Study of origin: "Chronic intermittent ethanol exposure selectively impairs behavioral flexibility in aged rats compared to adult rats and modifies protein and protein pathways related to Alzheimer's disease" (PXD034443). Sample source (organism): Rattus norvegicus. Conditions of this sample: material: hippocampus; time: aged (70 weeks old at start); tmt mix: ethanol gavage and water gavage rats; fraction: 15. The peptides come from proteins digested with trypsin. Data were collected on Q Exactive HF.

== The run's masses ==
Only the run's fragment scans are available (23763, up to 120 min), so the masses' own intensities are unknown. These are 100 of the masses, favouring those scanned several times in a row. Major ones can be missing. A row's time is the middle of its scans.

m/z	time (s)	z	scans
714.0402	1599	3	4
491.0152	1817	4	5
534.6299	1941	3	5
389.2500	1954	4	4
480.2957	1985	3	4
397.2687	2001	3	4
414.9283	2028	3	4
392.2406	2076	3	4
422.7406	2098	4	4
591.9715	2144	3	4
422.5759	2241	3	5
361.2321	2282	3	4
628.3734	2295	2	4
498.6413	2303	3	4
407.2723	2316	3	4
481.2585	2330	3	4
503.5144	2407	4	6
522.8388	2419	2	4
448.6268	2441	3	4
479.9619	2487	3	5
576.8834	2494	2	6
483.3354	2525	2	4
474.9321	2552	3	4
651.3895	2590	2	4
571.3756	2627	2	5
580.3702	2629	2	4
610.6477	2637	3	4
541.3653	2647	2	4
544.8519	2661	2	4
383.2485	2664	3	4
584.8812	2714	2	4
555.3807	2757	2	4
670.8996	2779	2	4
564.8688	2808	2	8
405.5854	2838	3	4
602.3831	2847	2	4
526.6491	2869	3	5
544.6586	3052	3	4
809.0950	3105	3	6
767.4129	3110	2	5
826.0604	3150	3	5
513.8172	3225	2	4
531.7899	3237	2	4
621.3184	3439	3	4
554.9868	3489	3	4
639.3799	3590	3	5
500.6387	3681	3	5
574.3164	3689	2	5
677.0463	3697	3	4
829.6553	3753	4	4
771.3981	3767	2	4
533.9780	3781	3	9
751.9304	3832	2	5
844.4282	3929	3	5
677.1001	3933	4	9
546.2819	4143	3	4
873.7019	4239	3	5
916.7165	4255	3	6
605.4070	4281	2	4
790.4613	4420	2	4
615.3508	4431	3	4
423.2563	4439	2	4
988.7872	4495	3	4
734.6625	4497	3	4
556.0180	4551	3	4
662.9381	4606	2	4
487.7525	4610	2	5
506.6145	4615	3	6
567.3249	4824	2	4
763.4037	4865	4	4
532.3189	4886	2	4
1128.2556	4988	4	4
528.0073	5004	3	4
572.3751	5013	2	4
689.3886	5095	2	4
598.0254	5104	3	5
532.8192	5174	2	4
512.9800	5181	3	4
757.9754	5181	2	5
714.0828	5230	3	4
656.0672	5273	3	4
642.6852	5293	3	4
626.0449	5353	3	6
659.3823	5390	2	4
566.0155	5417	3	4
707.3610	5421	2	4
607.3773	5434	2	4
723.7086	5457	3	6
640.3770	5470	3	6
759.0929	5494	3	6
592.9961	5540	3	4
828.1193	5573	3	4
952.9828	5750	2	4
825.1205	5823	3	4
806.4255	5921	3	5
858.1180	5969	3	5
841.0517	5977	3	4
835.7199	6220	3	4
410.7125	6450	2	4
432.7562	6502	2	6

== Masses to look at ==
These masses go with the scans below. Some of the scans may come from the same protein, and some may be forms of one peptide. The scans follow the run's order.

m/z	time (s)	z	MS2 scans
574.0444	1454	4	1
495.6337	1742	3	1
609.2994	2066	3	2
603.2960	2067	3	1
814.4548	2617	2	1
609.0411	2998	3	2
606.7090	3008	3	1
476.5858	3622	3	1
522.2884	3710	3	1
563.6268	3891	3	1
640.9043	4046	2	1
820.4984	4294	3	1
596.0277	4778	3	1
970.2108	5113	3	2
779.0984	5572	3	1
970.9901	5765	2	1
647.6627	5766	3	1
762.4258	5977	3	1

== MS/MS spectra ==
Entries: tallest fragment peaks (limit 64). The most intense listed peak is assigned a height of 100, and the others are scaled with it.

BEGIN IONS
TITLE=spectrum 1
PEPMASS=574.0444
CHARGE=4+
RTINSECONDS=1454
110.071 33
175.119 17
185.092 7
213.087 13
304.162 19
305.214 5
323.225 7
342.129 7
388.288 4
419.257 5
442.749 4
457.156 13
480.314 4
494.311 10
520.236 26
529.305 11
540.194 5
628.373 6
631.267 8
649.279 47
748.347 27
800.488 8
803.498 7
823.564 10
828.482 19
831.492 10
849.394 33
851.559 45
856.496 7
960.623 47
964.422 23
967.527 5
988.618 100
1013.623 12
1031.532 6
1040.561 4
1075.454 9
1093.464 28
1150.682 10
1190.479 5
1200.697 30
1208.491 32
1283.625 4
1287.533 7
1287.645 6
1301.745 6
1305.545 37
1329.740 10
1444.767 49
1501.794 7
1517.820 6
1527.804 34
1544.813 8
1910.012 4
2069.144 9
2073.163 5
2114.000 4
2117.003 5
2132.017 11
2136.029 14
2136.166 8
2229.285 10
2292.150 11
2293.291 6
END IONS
Possible peptides:
1. (+304.21)-NK(+304.21)HPDEDTVESEER, probability 99%
Matched peaks: 110.071 (imm. H), 175.119 (y1), 185.092 (int(PD-CO)), 213.087 (int(PD)), 304.162 (y2), 305.214 (tag ion), 342.129 (int(PDE)), 419.257 (b1), 457.156 (int(PDED)), 520.236 (y4), 631.267 (y5-H2O), 649.279 (y5), 748.347 (y6), 823.564 (a2), 849.394 (y7), 851.559 (b2), 960.623 (a3), 964.422 (y8), 988.618 (b3), 1075.454 (y9-H2O), 1093.464 (y9), 1190.479 (y10-H2O), 1200.697 (b5), 1208.491 (y10), 1287.533 (y11-H2O), 1301.745 (a6), 1305.545 (y11), 1329.740 (b6), 1444.767 (b7), 1527.804 (b8-H2O)

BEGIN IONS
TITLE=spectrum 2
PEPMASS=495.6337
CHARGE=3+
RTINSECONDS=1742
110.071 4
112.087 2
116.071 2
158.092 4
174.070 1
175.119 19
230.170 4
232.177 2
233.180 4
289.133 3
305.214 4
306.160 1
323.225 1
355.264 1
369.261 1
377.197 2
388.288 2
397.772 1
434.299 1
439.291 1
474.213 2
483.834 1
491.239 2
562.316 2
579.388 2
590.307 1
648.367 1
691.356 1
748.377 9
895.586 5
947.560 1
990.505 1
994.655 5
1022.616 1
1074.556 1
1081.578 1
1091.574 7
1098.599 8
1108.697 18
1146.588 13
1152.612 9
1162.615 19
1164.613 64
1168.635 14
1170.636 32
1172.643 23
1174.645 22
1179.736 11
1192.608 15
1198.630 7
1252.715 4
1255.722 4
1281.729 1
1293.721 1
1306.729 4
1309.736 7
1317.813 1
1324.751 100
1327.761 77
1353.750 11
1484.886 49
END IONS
Possible peptides:
1. (+304.21)-K(+304.21)GTVNAMR, probability 90%
Matched peaks: 112.087 (imm. R-NH3), 158.092 (y1-NH3), 175.119 (y1), 289.133 (y2-NH3), 305.214 (tag ion), 306.160 (y2), 369.261 (b1++), 377.197 (y3), 397.772 (b2++), 439.291 (b3-H2O++), 474.213 (y4-NH3), 491.239 (y4), 590.307 (y5), 691.356 (y6), 748.377 (y7), 895.586 (b3), 994.655 (b4), 1108.697 (b5), 1179.736 (b6), 1484.886 (p)

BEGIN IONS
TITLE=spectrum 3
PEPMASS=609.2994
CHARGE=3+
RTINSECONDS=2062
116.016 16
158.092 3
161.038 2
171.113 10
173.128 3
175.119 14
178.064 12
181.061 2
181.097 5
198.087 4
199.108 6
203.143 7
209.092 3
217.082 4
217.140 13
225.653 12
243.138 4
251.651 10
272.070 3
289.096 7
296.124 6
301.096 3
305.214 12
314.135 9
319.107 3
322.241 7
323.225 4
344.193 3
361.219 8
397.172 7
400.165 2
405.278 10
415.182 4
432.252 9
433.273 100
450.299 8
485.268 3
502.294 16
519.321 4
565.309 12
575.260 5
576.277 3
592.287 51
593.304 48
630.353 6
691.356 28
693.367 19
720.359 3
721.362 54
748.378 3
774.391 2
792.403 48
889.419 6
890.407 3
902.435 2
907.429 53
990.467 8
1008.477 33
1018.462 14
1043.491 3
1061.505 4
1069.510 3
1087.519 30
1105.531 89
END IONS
Possible peptides:
1. (+304.21)-QC(+57.02)QPTDTVC(+57.02)ASVR, probability 99%
Matched peaks: 158.092 (y1-NH3), 171.113 (int(PT-CO)), 175.119 (y1), 181.097 (int(PT-H2O)), 199.108 (int(PT)), 217.082 (int(TD)), 289.096 (int(C(+57.02)Q)), 296.124 (int(PTD-H2O)), 301.096 (int(C(+57.02)AS-H2O)), 305.214 (tag ion), 314.135 (int(PTD)), 319.107 (int(C(+57.02)AS)), 344.193 (y3-NH3), 361.219 (y3), 405.278 (a1), 415.182 (int(PTDT)), 432.252 (y4), 433.273 (b1), 565.309 (a2), 575.260 (y5-NH3), 576.277 (b2-NH3), 592.287 (y5), 593.304 (b2), 691.356 (y6), 693.367 (a3), 721.362 (b3), 774.391 (y7-H2O), 792.403 (y7), 889.419 (y8-H2O), 890.407 (y8-NH3), 902.435 (b5-NH3), 907.429 (y8), 990.467 (y9-H2O), 1008.477 (y9), 1087.519 (y10-H2O), 1105.531 (y10)

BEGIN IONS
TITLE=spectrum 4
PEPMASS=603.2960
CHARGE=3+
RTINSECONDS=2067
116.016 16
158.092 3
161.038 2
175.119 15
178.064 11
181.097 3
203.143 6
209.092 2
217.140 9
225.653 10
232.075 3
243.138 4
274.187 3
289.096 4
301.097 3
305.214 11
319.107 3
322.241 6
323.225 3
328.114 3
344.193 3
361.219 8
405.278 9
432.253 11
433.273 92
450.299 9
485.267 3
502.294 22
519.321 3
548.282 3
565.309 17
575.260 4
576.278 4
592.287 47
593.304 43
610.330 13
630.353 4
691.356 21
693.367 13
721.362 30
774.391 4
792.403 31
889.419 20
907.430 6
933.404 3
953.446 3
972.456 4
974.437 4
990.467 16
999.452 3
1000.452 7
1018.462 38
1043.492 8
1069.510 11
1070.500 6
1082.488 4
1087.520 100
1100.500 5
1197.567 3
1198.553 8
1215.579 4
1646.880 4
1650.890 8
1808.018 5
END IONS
Against scan 3, the neutral mass is about 18.01 Da lighter. Recurring here: scan 3's b3, y1, y3, y4, y5, y6, y7 and y8. Shifted by that mass: that scan's y9 to 990.467, y10 to 1087.520.
Possible peptides:
1. (+304.21)-QC(+57.02)QPT(-18.01)DTVC(+57.02)ASVR, probability 85%
2. (+304.21)-QC(+57.02)QPTD(-18.01)TVC(+57.02)ASVR, probability 5%
These differ only in where the modification sits.
Matched peaks for the leading candidate: 158.092 (y1-NH3), 175.119 (y1), 181.097 (int(PT(-18.01))), 232.075 (int(C(+57.02)A)), 274.187 (y2), 289.096 (int(C(+57.02)Q)), 301.097 (int(C(+57.02)AS-H2O)), 305.214 (tag ion), 319.107 (int(C(+57.02)AS)), 344.193 (y3-NH3), 361.219 (y3), 405.278 (a1), 432.253 (y4), 433.273 (b1), 565.309 (a2), 575.260 (y5-NH3), 576.278 (b2-NH3), 592.287 (y5), 593.304 (b2), 691.356 (y6), 693.367 (a3), 721.362 (b3), 774.391 (y7-H2O), 792.403 (y7), 889.419 (y8-H2O), 907.430 (y8), 972.456 (y9-H2O), 990.467 (y9), 999.452 (b6-NH3), 1069.510 (y10-H2O), 1070.500 (y10-NH3), 1087.520 (y10), 1100.500 (b7-NH3), 1197.567 (y11-H2O), 1198.553 (y11-NH3), 1215.579 (y11)

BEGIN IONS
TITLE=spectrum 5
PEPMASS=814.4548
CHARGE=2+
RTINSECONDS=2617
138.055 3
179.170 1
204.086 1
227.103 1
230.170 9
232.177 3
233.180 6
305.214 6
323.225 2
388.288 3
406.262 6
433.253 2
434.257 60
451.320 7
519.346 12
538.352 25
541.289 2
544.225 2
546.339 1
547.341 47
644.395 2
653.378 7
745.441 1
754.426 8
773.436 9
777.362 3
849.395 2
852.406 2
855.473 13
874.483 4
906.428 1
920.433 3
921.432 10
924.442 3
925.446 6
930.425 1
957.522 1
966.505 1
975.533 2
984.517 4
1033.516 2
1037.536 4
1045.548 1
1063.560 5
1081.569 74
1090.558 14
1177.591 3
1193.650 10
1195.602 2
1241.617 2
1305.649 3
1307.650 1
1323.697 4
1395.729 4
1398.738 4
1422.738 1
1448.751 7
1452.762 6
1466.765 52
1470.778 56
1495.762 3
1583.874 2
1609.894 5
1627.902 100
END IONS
Possible peptides:
1. (+304.21)-EIPETTDSK(+304.21), probability 99%
Matched peaks: 227.103 (int(PE)), 305.214 (tag ion), 406.262 (a1), 434.257 (b1), 451.320 (y1), 519.346 (a2), 538.352 (y2), 541.289 (y7++), 544.225 (int(PETTD)), 547.341 (b2), 644.395 (b3), 653.378 (y3), 745.441 (a4), 754.426 (y4), 773.436 (b4), 855.473 (y5), 874.483 (b5), 957.522 (b6-H2O), 966.505 (y6-H2O), 975.533 (b6), 984.517 (y6), 1063.560 (y7-H2O), 1081.569 (y7), 1090.558 (b7), 1177.591 (b8), 1627.902 (p)

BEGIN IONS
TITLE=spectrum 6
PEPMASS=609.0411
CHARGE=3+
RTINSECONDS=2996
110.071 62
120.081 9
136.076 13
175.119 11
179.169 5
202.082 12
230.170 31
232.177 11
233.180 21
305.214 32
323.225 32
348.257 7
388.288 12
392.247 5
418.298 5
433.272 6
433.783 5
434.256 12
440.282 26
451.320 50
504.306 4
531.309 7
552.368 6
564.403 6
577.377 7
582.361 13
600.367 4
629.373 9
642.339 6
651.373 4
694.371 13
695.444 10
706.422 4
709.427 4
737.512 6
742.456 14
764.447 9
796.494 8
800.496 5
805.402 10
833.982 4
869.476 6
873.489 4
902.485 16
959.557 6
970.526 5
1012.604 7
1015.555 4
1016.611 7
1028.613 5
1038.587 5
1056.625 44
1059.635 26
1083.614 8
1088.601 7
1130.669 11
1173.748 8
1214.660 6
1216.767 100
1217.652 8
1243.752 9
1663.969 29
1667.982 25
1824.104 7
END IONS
Possible peptides:
1. (+304.21)-K(+304.21)EYTLMK(+304.21), probability 99%
Matched peaks: 136.076 (imm. Y), 305.214 (tag ion), 433.783 (b2++), 451.320 (y1), 582.361 (y2), 695.444 (y3), 737.512 (b1), 796.494 (y4), 959.557 (y5), 1012.604 (b3-NH3), 1088.601 (y6), 1130.669 (b4), 1243.752 (b5)

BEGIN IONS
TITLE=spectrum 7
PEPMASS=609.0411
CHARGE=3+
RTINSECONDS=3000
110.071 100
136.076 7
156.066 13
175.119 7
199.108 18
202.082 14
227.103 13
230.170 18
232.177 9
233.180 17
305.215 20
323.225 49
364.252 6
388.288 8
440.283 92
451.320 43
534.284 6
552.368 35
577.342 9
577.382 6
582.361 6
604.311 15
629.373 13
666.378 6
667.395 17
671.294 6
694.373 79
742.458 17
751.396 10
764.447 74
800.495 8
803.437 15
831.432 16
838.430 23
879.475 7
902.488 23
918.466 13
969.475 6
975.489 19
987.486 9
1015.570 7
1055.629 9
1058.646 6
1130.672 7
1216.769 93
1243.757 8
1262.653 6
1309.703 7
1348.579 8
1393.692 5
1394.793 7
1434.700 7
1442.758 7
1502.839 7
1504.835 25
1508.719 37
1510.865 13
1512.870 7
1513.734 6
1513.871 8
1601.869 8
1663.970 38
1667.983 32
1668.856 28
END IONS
Same precursor as scan 6 and at about the same time. Shared peaks include that scan's b4, b5, y1 and y2.
Possible peptides:
1. (+304.21)-K(+304.21)EYTLMK(+304.21), probability 90%
Matched peaks: 136.076 (imm. Y), 305.215 (tag ion), 451.320 (y1), 582.361 (y2), 1130.672 (b4), 1243.757 (b5)

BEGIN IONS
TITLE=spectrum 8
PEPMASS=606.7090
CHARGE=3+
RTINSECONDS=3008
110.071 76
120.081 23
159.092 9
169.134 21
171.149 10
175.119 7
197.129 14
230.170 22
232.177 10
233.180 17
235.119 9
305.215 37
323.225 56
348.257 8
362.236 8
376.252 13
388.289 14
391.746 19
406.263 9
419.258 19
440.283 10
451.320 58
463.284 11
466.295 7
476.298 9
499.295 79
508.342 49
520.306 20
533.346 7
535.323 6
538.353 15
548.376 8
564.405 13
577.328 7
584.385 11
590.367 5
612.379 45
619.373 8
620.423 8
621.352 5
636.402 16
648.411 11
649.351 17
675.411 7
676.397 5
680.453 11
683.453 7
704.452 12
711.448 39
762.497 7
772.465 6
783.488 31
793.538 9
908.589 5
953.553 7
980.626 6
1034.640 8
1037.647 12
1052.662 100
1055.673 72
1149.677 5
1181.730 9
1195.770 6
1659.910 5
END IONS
Possible peptides:
1. (+304.21)-GHIVAISSIQGK(+304.21), probability 99%
Matched peaks: 110.071 (imm. H), 305.215 (tag ion), 362.236 (b1), 391.746 (b5++), 451.320 (y1), 499.295 (b2), 508.342 (y2), 535.323 (b8++), 584.385 (a3), 612.379 (b3), 619.373 (y3-NH3), 636.402 (y3), 683.453 (a4), 711.448 (b4)

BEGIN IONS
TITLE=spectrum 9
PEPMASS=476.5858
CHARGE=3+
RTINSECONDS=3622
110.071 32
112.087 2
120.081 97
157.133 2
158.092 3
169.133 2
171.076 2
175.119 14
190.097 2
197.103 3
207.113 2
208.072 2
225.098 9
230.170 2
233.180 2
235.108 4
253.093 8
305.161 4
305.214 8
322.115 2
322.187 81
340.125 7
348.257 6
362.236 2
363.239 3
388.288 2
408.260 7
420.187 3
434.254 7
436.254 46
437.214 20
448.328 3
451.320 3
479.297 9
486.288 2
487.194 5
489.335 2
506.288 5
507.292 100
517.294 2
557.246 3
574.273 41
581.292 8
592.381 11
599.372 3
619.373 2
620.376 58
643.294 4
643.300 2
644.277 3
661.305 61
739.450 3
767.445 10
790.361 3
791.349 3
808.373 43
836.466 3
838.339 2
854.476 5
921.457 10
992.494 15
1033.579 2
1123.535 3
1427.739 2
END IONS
Possible peptides:
1. (+304.21)-MALFSHDFR, probability 99%
Matched peaks: 110.071 (imm. H), 112.087 (imm. R-NH3), 120.081 (imm. F), 158.092 (y1-NH3), 175.119 (y1), 197.103 (int(SH-CO)), 207.113 (int(FS-CO)), 225.098 (int(SH)), 235.108 (int(FS)), 253.093 (int(HD)), 305.161 (y2-NH3), 305.214 (tag ion), 322.115 (int(SHD-H2O)), 322.187 (y2), 340.125 (int(SHD)), 408.260 (a1), 420.187 (y3-NH3), 436.254 (b1), 437.214 (y3), 479.297 (a2), 487.194 (int(FSHD)), 507.292 (b2), 557.246 (y4-NH3), 574.273 (y4), 592.381 (a3), 620.376 (b3), 643.294 (y5-H2O), 644.277 (y5-NH3), 661.305 (y5), 739.450 (a4), 767.445 (b4), 790.361 (y6-H2O), 791.349 (y6-NH3), 808.373 (y6), 836.466 (b5-H2O), 854.476 (b5), 921.457 (y7), 992.494 (y8), 1427.739 (p)

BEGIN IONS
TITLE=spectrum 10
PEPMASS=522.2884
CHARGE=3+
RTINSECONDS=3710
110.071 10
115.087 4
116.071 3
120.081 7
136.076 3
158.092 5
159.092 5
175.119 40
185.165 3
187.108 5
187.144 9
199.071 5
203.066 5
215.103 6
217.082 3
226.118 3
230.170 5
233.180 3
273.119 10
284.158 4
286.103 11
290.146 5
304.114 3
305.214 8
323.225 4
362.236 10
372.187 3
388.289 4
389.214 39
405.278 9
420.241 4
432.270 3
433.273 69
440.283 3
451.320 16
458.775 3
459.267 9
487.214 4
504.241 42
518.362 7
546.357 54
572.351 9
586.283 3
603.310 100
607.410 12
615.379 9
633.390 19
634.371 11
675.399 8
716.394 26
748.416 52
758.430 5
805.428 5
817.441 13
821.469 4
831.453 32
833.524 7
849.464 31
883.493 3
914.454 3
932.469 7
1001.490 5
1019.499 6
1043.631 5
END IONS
Possible peptides:
1. (+304.21)-GAISDTIVDVDR, probability 99%
Matched peaks: 158.092 (y1-NH3), 175.119 (y1), 187.108 (int(VD-CO)), 199.071 (int(DT-H2O)), 203.066 (int(SD)), 215.103 (int(VD)), 217.082 (int(DT)), 273.119 (y2-NH3), 286.103 (int(SDT-H2O)), 290.146 (y2), 304.114 (int(SDT)), 305.214 (tag ion), 362.236 (b1), 372.187 (y3-NH3), 389.214 (y3), 405.278 (a2), 433.273 (b2), 487.214 (y4-NH3), 504.241 (y4), 518.362 (a3), 546.357 (b3), 586.283 (y5-NH3), 603.310 (y5), 615.379 (b4-H2O), 633.390 (b4), 716.394 (y6), 748.416 (b5), 817.441 (y7), 821.469 (a6), 831.453 (b6-H2O), 849.464 (b6), 914.454 (y8-H2O), 932.469 (y8), 1001.490 (y9-H2O), 1019.499 (y9)

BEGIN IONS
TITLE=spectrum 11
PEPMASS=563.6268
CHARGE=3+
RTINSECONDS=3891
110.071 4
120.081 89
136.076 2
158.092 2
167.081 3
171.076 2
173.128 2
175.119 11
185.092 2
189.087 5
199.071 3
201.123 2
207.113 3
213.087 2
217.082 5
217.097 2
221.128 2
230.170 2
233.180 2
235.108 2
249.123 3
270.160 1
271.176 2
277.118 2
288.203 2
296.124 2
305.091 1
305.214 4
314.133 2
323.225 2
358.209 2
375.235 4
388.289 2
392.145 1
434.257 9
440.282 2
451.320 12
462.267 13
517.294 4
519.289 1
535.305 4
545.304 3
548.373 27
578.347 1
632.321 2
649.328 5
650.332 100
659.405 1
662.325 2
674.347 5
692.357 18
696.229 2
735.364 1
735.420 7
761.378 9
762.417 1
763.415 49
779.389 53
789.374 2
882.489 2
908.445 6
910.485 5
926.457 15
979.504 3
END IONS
Possible peptides:
1. (+304.21)-ETDLFSETSSIR, probability 99%
Matched peaks: 120.081 (imm. F), 158.092 (y1-NH3), 171.076 (int(TS-H2O)), 173.128 (int(SI-CO)), 175.119 (y1), 189.087 (int(TS)), 199.071 (int(TD-H2O)), 201.123 (int(SI)), 207.113 (int(FS-CO)), 217.082 (int(TD)), 217.097 (int(FS-H2O)), 235.108 (int(FS)), 271.176 (y2-NH3), 288.203 (y2), 305.214 (tag ion), 358.209 (y3-NH3), 375.235 (y3), 434.257 (b1), 462.267 (y4), 517.294 (b2-H2O), 535.305 (b2), 545.304 (y5-H2O), 632.321 (b3-H2O), 650.332 (b3), 674.347 (y6-H2O), 692.357 (y6), 735.420 (a4), 761.378 (y7-H2O), 763.415 (b4), 779.389 (y7), 882.489 (a5), 908.445 (y8-H2O), 910.485 (b5), 926.457 (y8), 979.504 (b6-H2O)

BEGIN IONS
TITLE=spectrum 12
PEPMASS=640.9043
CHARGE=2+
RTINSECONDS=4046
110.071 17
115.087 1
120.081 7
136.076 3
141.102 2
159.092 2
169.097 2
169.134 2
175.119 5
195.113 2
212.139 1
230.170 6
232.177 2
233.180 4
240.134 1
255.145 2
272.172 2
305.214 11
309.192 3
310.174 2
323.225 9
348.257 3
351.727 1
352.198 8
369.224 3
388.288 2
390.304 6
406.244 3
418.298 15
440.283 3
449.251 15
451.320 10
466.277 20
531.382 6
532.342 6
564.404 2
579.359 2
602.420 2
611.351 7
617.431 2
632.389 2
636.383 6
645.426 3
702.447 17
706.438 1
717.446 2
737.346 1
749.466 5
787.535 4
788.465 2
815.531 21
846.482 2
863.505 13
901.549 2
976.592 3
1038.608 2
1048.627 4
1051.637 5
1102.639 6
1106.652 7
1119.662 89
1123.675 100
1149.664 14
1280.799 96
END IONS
Possible peptides:
1. (+304.21)-INIGLPPPR, probability 99%
Matched peaks: 175.119 (y1), 255.145 (y2-NH3), 272.172 (y2), 305.214 (tag ion), 352.198 (y3-NH3), 369.224 (y3), 390.304 (a1), 418.298 (b1), 449.251 (y4-NH3), 466.277 (y4), 532.342 (b2), 579.359 (y5), 617.431 (a3), 632.389 (p-NH3++), 636.383 (y6), 645.426 (b3), 702.447 (b4), 749.466 (y7), 787.535 (a5), 815.531 (b5), 846.482 (y8-NH3), 863.505 (y8), 1280.799 (p)

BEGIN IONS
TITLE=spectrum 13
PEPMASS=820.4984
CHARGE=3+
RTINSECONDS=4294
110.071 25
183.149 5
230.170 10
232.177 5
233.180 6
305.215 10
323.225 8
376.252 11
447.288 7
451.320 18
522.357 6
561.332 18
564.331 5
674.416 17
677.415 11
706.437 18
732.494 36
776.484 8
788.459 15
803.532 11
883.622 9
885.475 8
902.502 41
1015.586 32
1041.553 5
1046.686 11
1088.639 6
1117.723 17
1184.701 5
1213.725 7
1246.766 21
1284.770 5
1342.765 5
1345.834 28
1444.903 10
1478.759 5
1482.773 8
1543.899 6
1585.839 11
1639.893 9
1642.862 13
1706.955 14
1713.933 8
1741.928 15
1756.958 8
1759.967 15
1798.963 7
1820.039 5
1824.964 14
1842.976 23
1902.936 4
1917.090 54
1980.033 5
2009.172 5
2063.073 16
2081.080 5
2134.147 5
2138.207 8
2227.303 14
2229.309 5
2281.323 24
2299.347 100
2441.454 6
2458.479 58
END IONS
Possible peptides:
1. (+304.21)-AANLNNLVVEAYK(+304.21)K(+304.21), probability 99%
Matched peaks: 305.215 (tag ion), 376.252 (b1), 447.288 (b2), 451.320 (y1), 561.332 (b3), 674.416 (b4), 788.459 (b5), 883.622 (y2), 885.475 (b6-NH3), 902.502 (b6), 1015.586 (b7), 1046.686 (y3), 1117.723 (y4), 1213.725 (b9), 1246.766 (y5), 1342.765 (b10), 1345.834 (y6), 1444.903 (y7), 2009.172 (b13)

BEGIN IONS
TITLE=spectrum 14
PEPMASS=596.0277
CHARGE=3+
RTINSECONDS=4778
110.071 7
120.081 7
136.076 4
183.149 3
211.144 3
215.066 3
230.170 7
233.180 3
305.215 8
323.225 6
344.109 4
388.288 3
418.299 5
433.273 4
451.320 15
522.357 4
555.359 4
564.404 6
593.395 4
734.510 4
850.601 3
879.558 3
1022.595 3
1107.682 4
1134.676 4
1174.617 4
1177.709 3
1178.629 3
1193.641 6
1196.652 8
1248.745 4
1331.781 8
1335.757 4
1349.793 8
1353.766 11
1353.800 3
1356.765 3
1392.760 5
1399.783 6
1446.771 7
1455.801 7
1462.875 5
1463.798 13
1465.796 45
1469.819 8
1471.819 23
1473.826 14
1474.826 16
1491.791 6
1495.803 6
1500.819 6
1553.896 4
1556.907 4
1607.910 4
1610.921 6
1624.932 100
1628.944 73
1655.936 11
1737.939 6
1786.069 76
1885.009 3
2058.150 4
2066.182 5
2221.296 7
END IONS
Possible peptides: unidentified

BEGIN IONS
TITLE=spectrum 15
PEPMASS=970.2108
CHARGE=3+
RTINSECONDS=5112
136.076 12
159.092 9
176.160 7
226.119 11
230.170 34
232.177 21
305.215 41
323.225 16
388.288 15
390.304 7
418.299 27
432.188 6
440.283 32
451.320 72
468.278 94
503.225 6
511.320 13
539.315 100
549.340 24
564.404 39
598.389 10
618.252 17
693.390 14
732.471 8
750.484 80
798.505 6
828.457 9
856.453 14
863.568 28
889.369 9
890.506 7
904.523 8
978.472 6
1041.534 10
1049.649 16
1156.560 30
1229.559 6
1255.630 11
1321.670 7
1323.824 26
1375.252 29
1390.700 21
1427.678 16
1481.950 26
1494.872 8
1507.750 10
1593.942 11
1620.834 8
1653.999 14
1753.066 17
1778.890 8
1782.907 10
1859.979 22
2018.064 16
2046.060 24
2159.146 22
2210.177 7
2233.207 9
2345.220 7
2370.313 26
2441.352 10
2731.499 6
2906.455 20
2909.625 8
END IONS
Possible peptides:
1. (+304.21)-YAPGYNADVGDK(+304.21)WIWLK(+304.21), probability 99%
Matched peaks: 136.076 (imm. Y), 159.092 (imm. W), 226.119 (int(APG)), 305.215 (tag ion), 432.188 (int(PGYN)), 440.283 (a1), 451.320 (y1), 468.278 (b1), 503.225 (int(PGYNA)), 511.320 (a2), 539.315 (b2), 564.404 (y2), 618.252 (int(PGYNAD)), 693.390 (b4), 732.471 (y3-H2O), 750.484 (y3), 828.457 (a5), 856.453 (b5), 863.568 (y4), 1041.534 (b7), 1049.649 (y5), 1156.560 (b8), 1255.630 (b9), 1427.678 (b11), 1481.950 (y6), 1653.999 (y8), 1753.066 (y9), 1859.979 (b12), 2018.064 (a13), 2046.060 (b13), 2159.146 (b14), 2345.220 (b15), 2370.313 (y15), 2441.352 (y16)

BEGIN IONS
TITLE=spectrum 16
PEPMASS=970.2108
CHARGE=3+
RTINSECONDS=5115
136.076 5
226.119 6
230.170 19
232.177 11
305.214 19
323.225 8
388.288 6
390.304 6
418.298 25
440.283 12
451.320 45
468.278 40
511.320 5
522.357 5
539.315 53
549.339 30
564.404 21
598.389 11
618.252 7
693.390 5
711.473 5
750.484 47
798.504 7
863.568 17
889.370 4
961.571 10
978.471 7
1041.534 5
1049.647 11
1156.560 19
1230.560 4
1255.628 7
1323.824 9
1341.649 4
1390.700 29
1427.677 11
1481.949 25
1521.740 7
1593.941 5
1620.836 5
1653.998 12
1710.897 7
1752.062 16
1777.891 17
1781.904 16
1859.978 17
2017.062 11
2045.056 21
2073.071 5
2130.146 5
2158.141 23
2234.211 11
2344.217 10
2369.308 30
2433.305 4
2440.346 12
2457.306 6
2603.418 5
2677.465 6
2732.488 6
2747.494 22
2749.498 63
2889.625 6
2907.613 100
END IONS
Same precursor as scan 15 and at about the same time. Shared peaks include scan 15's b12, y1, y2, y3, y4, y5, y6 and y8.
Possible peptides:
1. (+304.21)-YAPGYNADVGDK(+304.21)WIWLK(+304.21), probability 99%
Matched peaks: 136.076 (imm. Y), 226.119 (int(APG)), 305.214 (tag ion), 440.283 (a1), 451.320 (y1), 468.278 (b1), 511.320 (a2), 539.315 (b2), 564.404 (y2), 618.252 (int(PGYNAD)), 693.390 (b4), 750.484 (y3), 863.568 (y4), 1041.534 (b7), 1049.647 (y5), 1156.560 (b8), 1255.628 (b9), 1427.677 (b11), 1481.949 (y6), 1653.998 (y8), 1859.978 (b12)

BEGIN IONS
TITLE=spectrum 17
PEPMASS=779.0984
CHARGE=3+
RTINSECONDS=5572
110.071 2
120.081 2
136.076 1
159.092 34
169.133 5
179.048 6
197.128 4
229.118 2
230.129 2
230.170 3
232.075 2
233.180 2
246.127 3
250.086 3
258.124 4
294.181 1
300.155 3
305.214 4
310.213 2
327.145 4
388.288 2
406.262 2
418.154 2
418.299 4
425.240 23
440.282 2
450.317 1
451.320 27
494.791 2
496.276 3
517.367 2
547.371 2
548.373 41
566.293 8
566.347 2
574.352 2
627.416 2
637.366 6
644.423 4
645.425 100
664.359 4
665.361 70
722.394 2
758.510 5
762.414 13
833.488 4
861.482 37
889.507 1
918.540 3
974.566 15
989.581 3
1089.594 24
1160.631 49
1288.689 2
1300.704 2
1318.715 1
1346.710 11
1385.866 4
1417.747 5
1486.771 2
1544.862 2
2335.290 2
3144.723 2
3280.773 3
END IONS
Possible peptides:
1. (+304.21)-TC(+57.02)VPVLDAWAC(+57.02)LPPK(+304.21), probability 99%
Matched peaks: 159.092 (imm. W), 169.133 (int(VP-CO)), 197.128 (int(VP)), 229.118 (int(LD)), 230.129 (int(AW-CO)), 232.075 (int(AC(+57.02))), 258.124 (int(AW)), 300.155 (int(LDA)), 305.214 (tag ion), 310.213 (int(PVL)), 406.262 (b1), 418.154 (int(WAC(+57.02))), 425.240 (int(PVLD)), 451.320 (y1), 496.276 (int(PVLDA)), 548.373 (y2), 566.293 (b2), 627.416 (y3-H2O), 637.366 (a3), 645.425 (y3), 665.361 (b3), 758.510 (y4), 762.414 (b4), 833.488 (a5), 861.482 (b5), 918.540 (y5), 974.566 (b6), 989.581 (y6), 1089.594 (b7), 1160.631 (b8), 1318.715 (a9), 1346.710 (b9), 1417.747 (b10), 2335.290 (p)

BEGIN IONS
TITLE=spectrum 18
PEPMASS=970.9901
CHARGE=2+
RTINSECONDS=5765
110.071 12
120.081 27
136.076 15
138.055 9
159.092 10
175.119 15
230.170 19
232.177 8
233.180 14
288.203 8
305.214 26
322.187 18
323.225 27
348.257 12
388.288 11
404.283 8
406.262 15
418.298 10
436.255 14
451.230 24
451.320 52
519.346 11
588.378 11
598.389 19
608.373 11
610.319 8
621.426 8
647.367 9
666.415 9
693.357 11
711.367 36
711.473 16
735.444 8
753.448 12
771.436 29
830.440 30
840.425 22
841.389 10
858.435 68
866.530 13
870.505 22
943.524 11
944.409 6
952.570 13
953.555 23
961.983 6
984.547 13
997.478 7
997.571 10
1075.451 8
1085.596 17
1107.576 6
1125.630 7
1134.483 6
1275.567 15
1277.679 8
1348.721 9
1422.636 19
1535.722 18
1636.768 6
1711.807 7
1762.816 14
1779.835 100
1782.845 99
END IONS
Possible peptides:
1. (+304.21)-TLFSLMQYSDEFR, probability 99%
Matched peaks: 120.081 (imm. F), 136.076 (imm. Y), 175.119 (y1), 305.214 (tag ion), 322.187 (y2), 406.262 (b1), 451.230 (y3), 519.346 (b2), 666.415 (b3), 753.448 (b4), 866.530 (b5), 944.409 (y7), 961.983 (p-H2O++), 997.571 (b6), 1075.451 (y8), 1125.630 (b7), 1275.567 (y10), 1422.636 (y11), 1535.722 (y12)

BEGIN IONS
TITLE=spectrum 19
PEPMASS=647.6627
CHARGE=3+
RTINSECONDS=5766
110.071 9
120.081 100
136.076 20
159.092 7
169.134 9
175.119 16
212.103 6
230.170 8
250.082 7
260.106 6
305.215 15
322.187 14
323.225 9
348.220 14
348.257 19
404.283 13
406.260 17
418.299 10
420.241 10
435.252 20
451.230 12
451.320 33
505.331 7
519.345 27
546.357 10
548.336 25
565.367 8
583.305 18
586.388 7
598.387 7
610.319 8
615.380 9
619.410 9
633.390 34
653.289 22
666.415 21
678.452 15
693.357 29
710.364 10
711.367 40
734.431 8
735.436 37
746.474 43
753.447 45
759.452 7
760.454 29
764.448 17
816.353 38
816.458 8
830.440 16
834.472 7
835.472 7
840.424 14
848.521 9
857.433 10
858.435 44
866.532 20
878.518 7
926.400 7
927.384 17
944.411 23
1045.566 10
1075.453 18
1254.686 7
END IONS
The same neutral mass as scan 18, in a different charge state and at about the same time. The peaks in common include scan 18's b3, b4, b5, y1, y2, y3, y7 and y8.
Possible peptides:
1. (+304.21)-TLFSLMQYSDEFR, probability 99%
Matched peaks: 120.081 (imm. F), 136.076 (imm. Y), 175.119 (y1), 260.106 (int(MQ)), 305.215 (tag ion), 322.187 (y2), 406.260 (b1), 451.230 (y3), 519.345 (b2), 653.289 (y5), 666.415 (b3), 735.436 (b4-H2O), 753.447 (b4), 816.353 (y6), 848.521 (b5-H2O), 866.532 (b5), 926.400 (y7-H2O), 927.384 (y7-NH3), 944.411 (y7), 1075.453 (y8)

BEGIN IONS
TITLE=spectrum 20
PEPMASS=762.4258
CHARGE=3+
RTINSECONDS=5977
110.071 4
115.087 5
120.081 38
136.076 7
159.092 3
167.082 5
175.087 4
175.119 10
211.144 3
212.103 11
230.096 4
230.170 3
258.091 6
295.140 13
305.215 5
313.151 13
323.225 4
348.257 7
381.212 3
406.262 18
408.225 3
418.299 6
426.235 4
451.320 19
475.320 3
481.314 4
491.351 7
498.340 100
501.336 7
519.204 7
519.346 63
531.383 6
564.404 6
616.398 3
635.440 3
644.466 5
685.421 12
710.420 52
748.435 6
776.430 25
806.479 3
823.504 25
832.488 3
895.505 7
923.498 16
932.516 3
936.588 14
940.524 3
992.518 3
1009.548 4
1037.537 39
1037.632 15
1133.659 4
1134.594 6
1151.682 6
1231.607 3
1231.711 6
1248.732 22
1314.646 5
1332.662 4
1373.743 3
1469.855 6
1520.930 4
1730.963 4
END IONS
Possible peptides:
1. (+304.21)-TIPC(+57.02)FNPNTLLPDPLLR, probability 99%
Matched peaks: 120.081 (imm. F), 175.119 (y1), 211.144 (int(IP)), 212.103 (int(NP)), 230.096 (int(PC(+57.02)-CO)), 258.091 (int(PC(+57.02))), 295.140 (int(PNT-H2O)), 305.215 (tag ion), 313.151 (int(PNT)), 406.262 (b1), 426.235 (int(PNTL)), 481.314 (y4-NH3), 491.351 (a2), 498.340 (y4), 501.336 (b2-H2O), 519.204 (int(PC(+57.02)FN)), 519.346 (b2), 616.398 (b3), 710.420 (y6), 748.435 (a4), 776.430 (b4), 806.479 (y7-NH3), 823.504 (y7), 895.505 (a5), 923.498 (b5), 936.588 (y8), 1009.548 (a6), 1037.537 (b6), 1037.632 (y9), 1133.659 (y10-H2O), 1134.594 (b7), 1151.682 (y10), 1231.607 (b8-NH3), 1231.711 (y11-NH3), 1248.732 (y11), 1332.662 (b9-NH3)

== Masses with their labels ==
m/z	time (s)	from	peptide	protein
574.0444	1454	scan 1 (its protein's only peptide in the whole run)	(+304.21)-NK(+304.21)HPDEDTVESEER	Ppp4r2 (rests on one peptide)
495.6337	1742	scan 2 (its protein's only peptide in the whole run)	(+304.21)-K(+304.21)GTVNAMR	Gstk1 (rests on one peptide)
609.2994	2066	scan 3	(+304.21)-QC(+57.02)QPTDTVC(+57.02)ASVR	Ly6h
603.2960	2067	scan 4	(+304.21)-QC(+57.02)QPT(-18.01)DTVC(+57.02)ASVR (site uncertain)	Ly6h
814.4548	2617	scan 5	(+304.21)-EIPETTDSK(+304.21)	Htatsf1
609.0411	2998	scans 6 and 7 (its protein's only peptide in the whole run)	(+304.21)-K(+304.21)EYTLMK(+304.21)	Cldnd1 (rests on one peptide)
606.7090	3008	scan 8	(+304.21)-GHIVAISSIQGK(+304.21)	Dhrs7b
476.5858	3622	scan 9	(+304.21)-MALFSHDFR	Itgb8
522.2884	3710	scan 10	(+304.21)-GAISDTIVDVDR	Dhrs7b
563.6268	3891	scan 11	(+304.21)-ETDLFSETSSIR	Elp1
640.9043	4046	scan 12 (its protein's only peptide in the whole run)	(+304.21)-INIGLPPPR	Mrpl38 (rests on one peptide)
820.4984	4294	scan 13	(+304.21)-AANLNNLVVEAYK(+304.21)K(+304.21)	Itgb8
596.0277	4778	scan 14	not assigned	-
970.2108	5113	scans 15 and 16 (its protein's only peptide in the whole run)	(+304.21)-YAPGYNADVGDK(+304.21)WIWLK(+304.21)	Ndufa10 (rests on one peptide)
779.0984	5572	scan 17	(+304.21)-TC(+57.02)VPVLDAWAC(+57.02)LPPK(+304.21)	Elp1
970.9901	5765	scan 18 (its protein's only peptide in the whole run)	(+304.21)-TLFSLMQYSDEFR	Itgam (rests on one peptide)
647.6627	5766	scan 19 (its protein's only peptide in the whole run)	(+304.21)-TLFSLMQYSDEFR	Itgam (rests on one peptide)
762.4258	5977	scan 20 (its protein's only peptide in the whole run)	(+304.21)-TIPC(+57.02)FNPNTLLPDPLLR	Ca8 (rests on one peptide)

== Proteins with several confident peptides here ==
- Scans 8 and 10: 2 peptides of Dehydrogenase/reductase SDR family member 7B (Dhrs7b, Q5RJY4). These scans cover residues 149-160 and 187-198 of its 325 residues.
- Scans 9 and 13: 2 peptides of Integrin beta (Itgb8, A0ABK0L719). These scans cover residues 177-185 and 370-383 of its 825 residues.
- Scans 11 and 17: 2 peptides of Elongator complex protein 1 (Elp1, Q8VHU4). These scans cover residues 1161-1172 and 1304-1318 of its 1331 residues.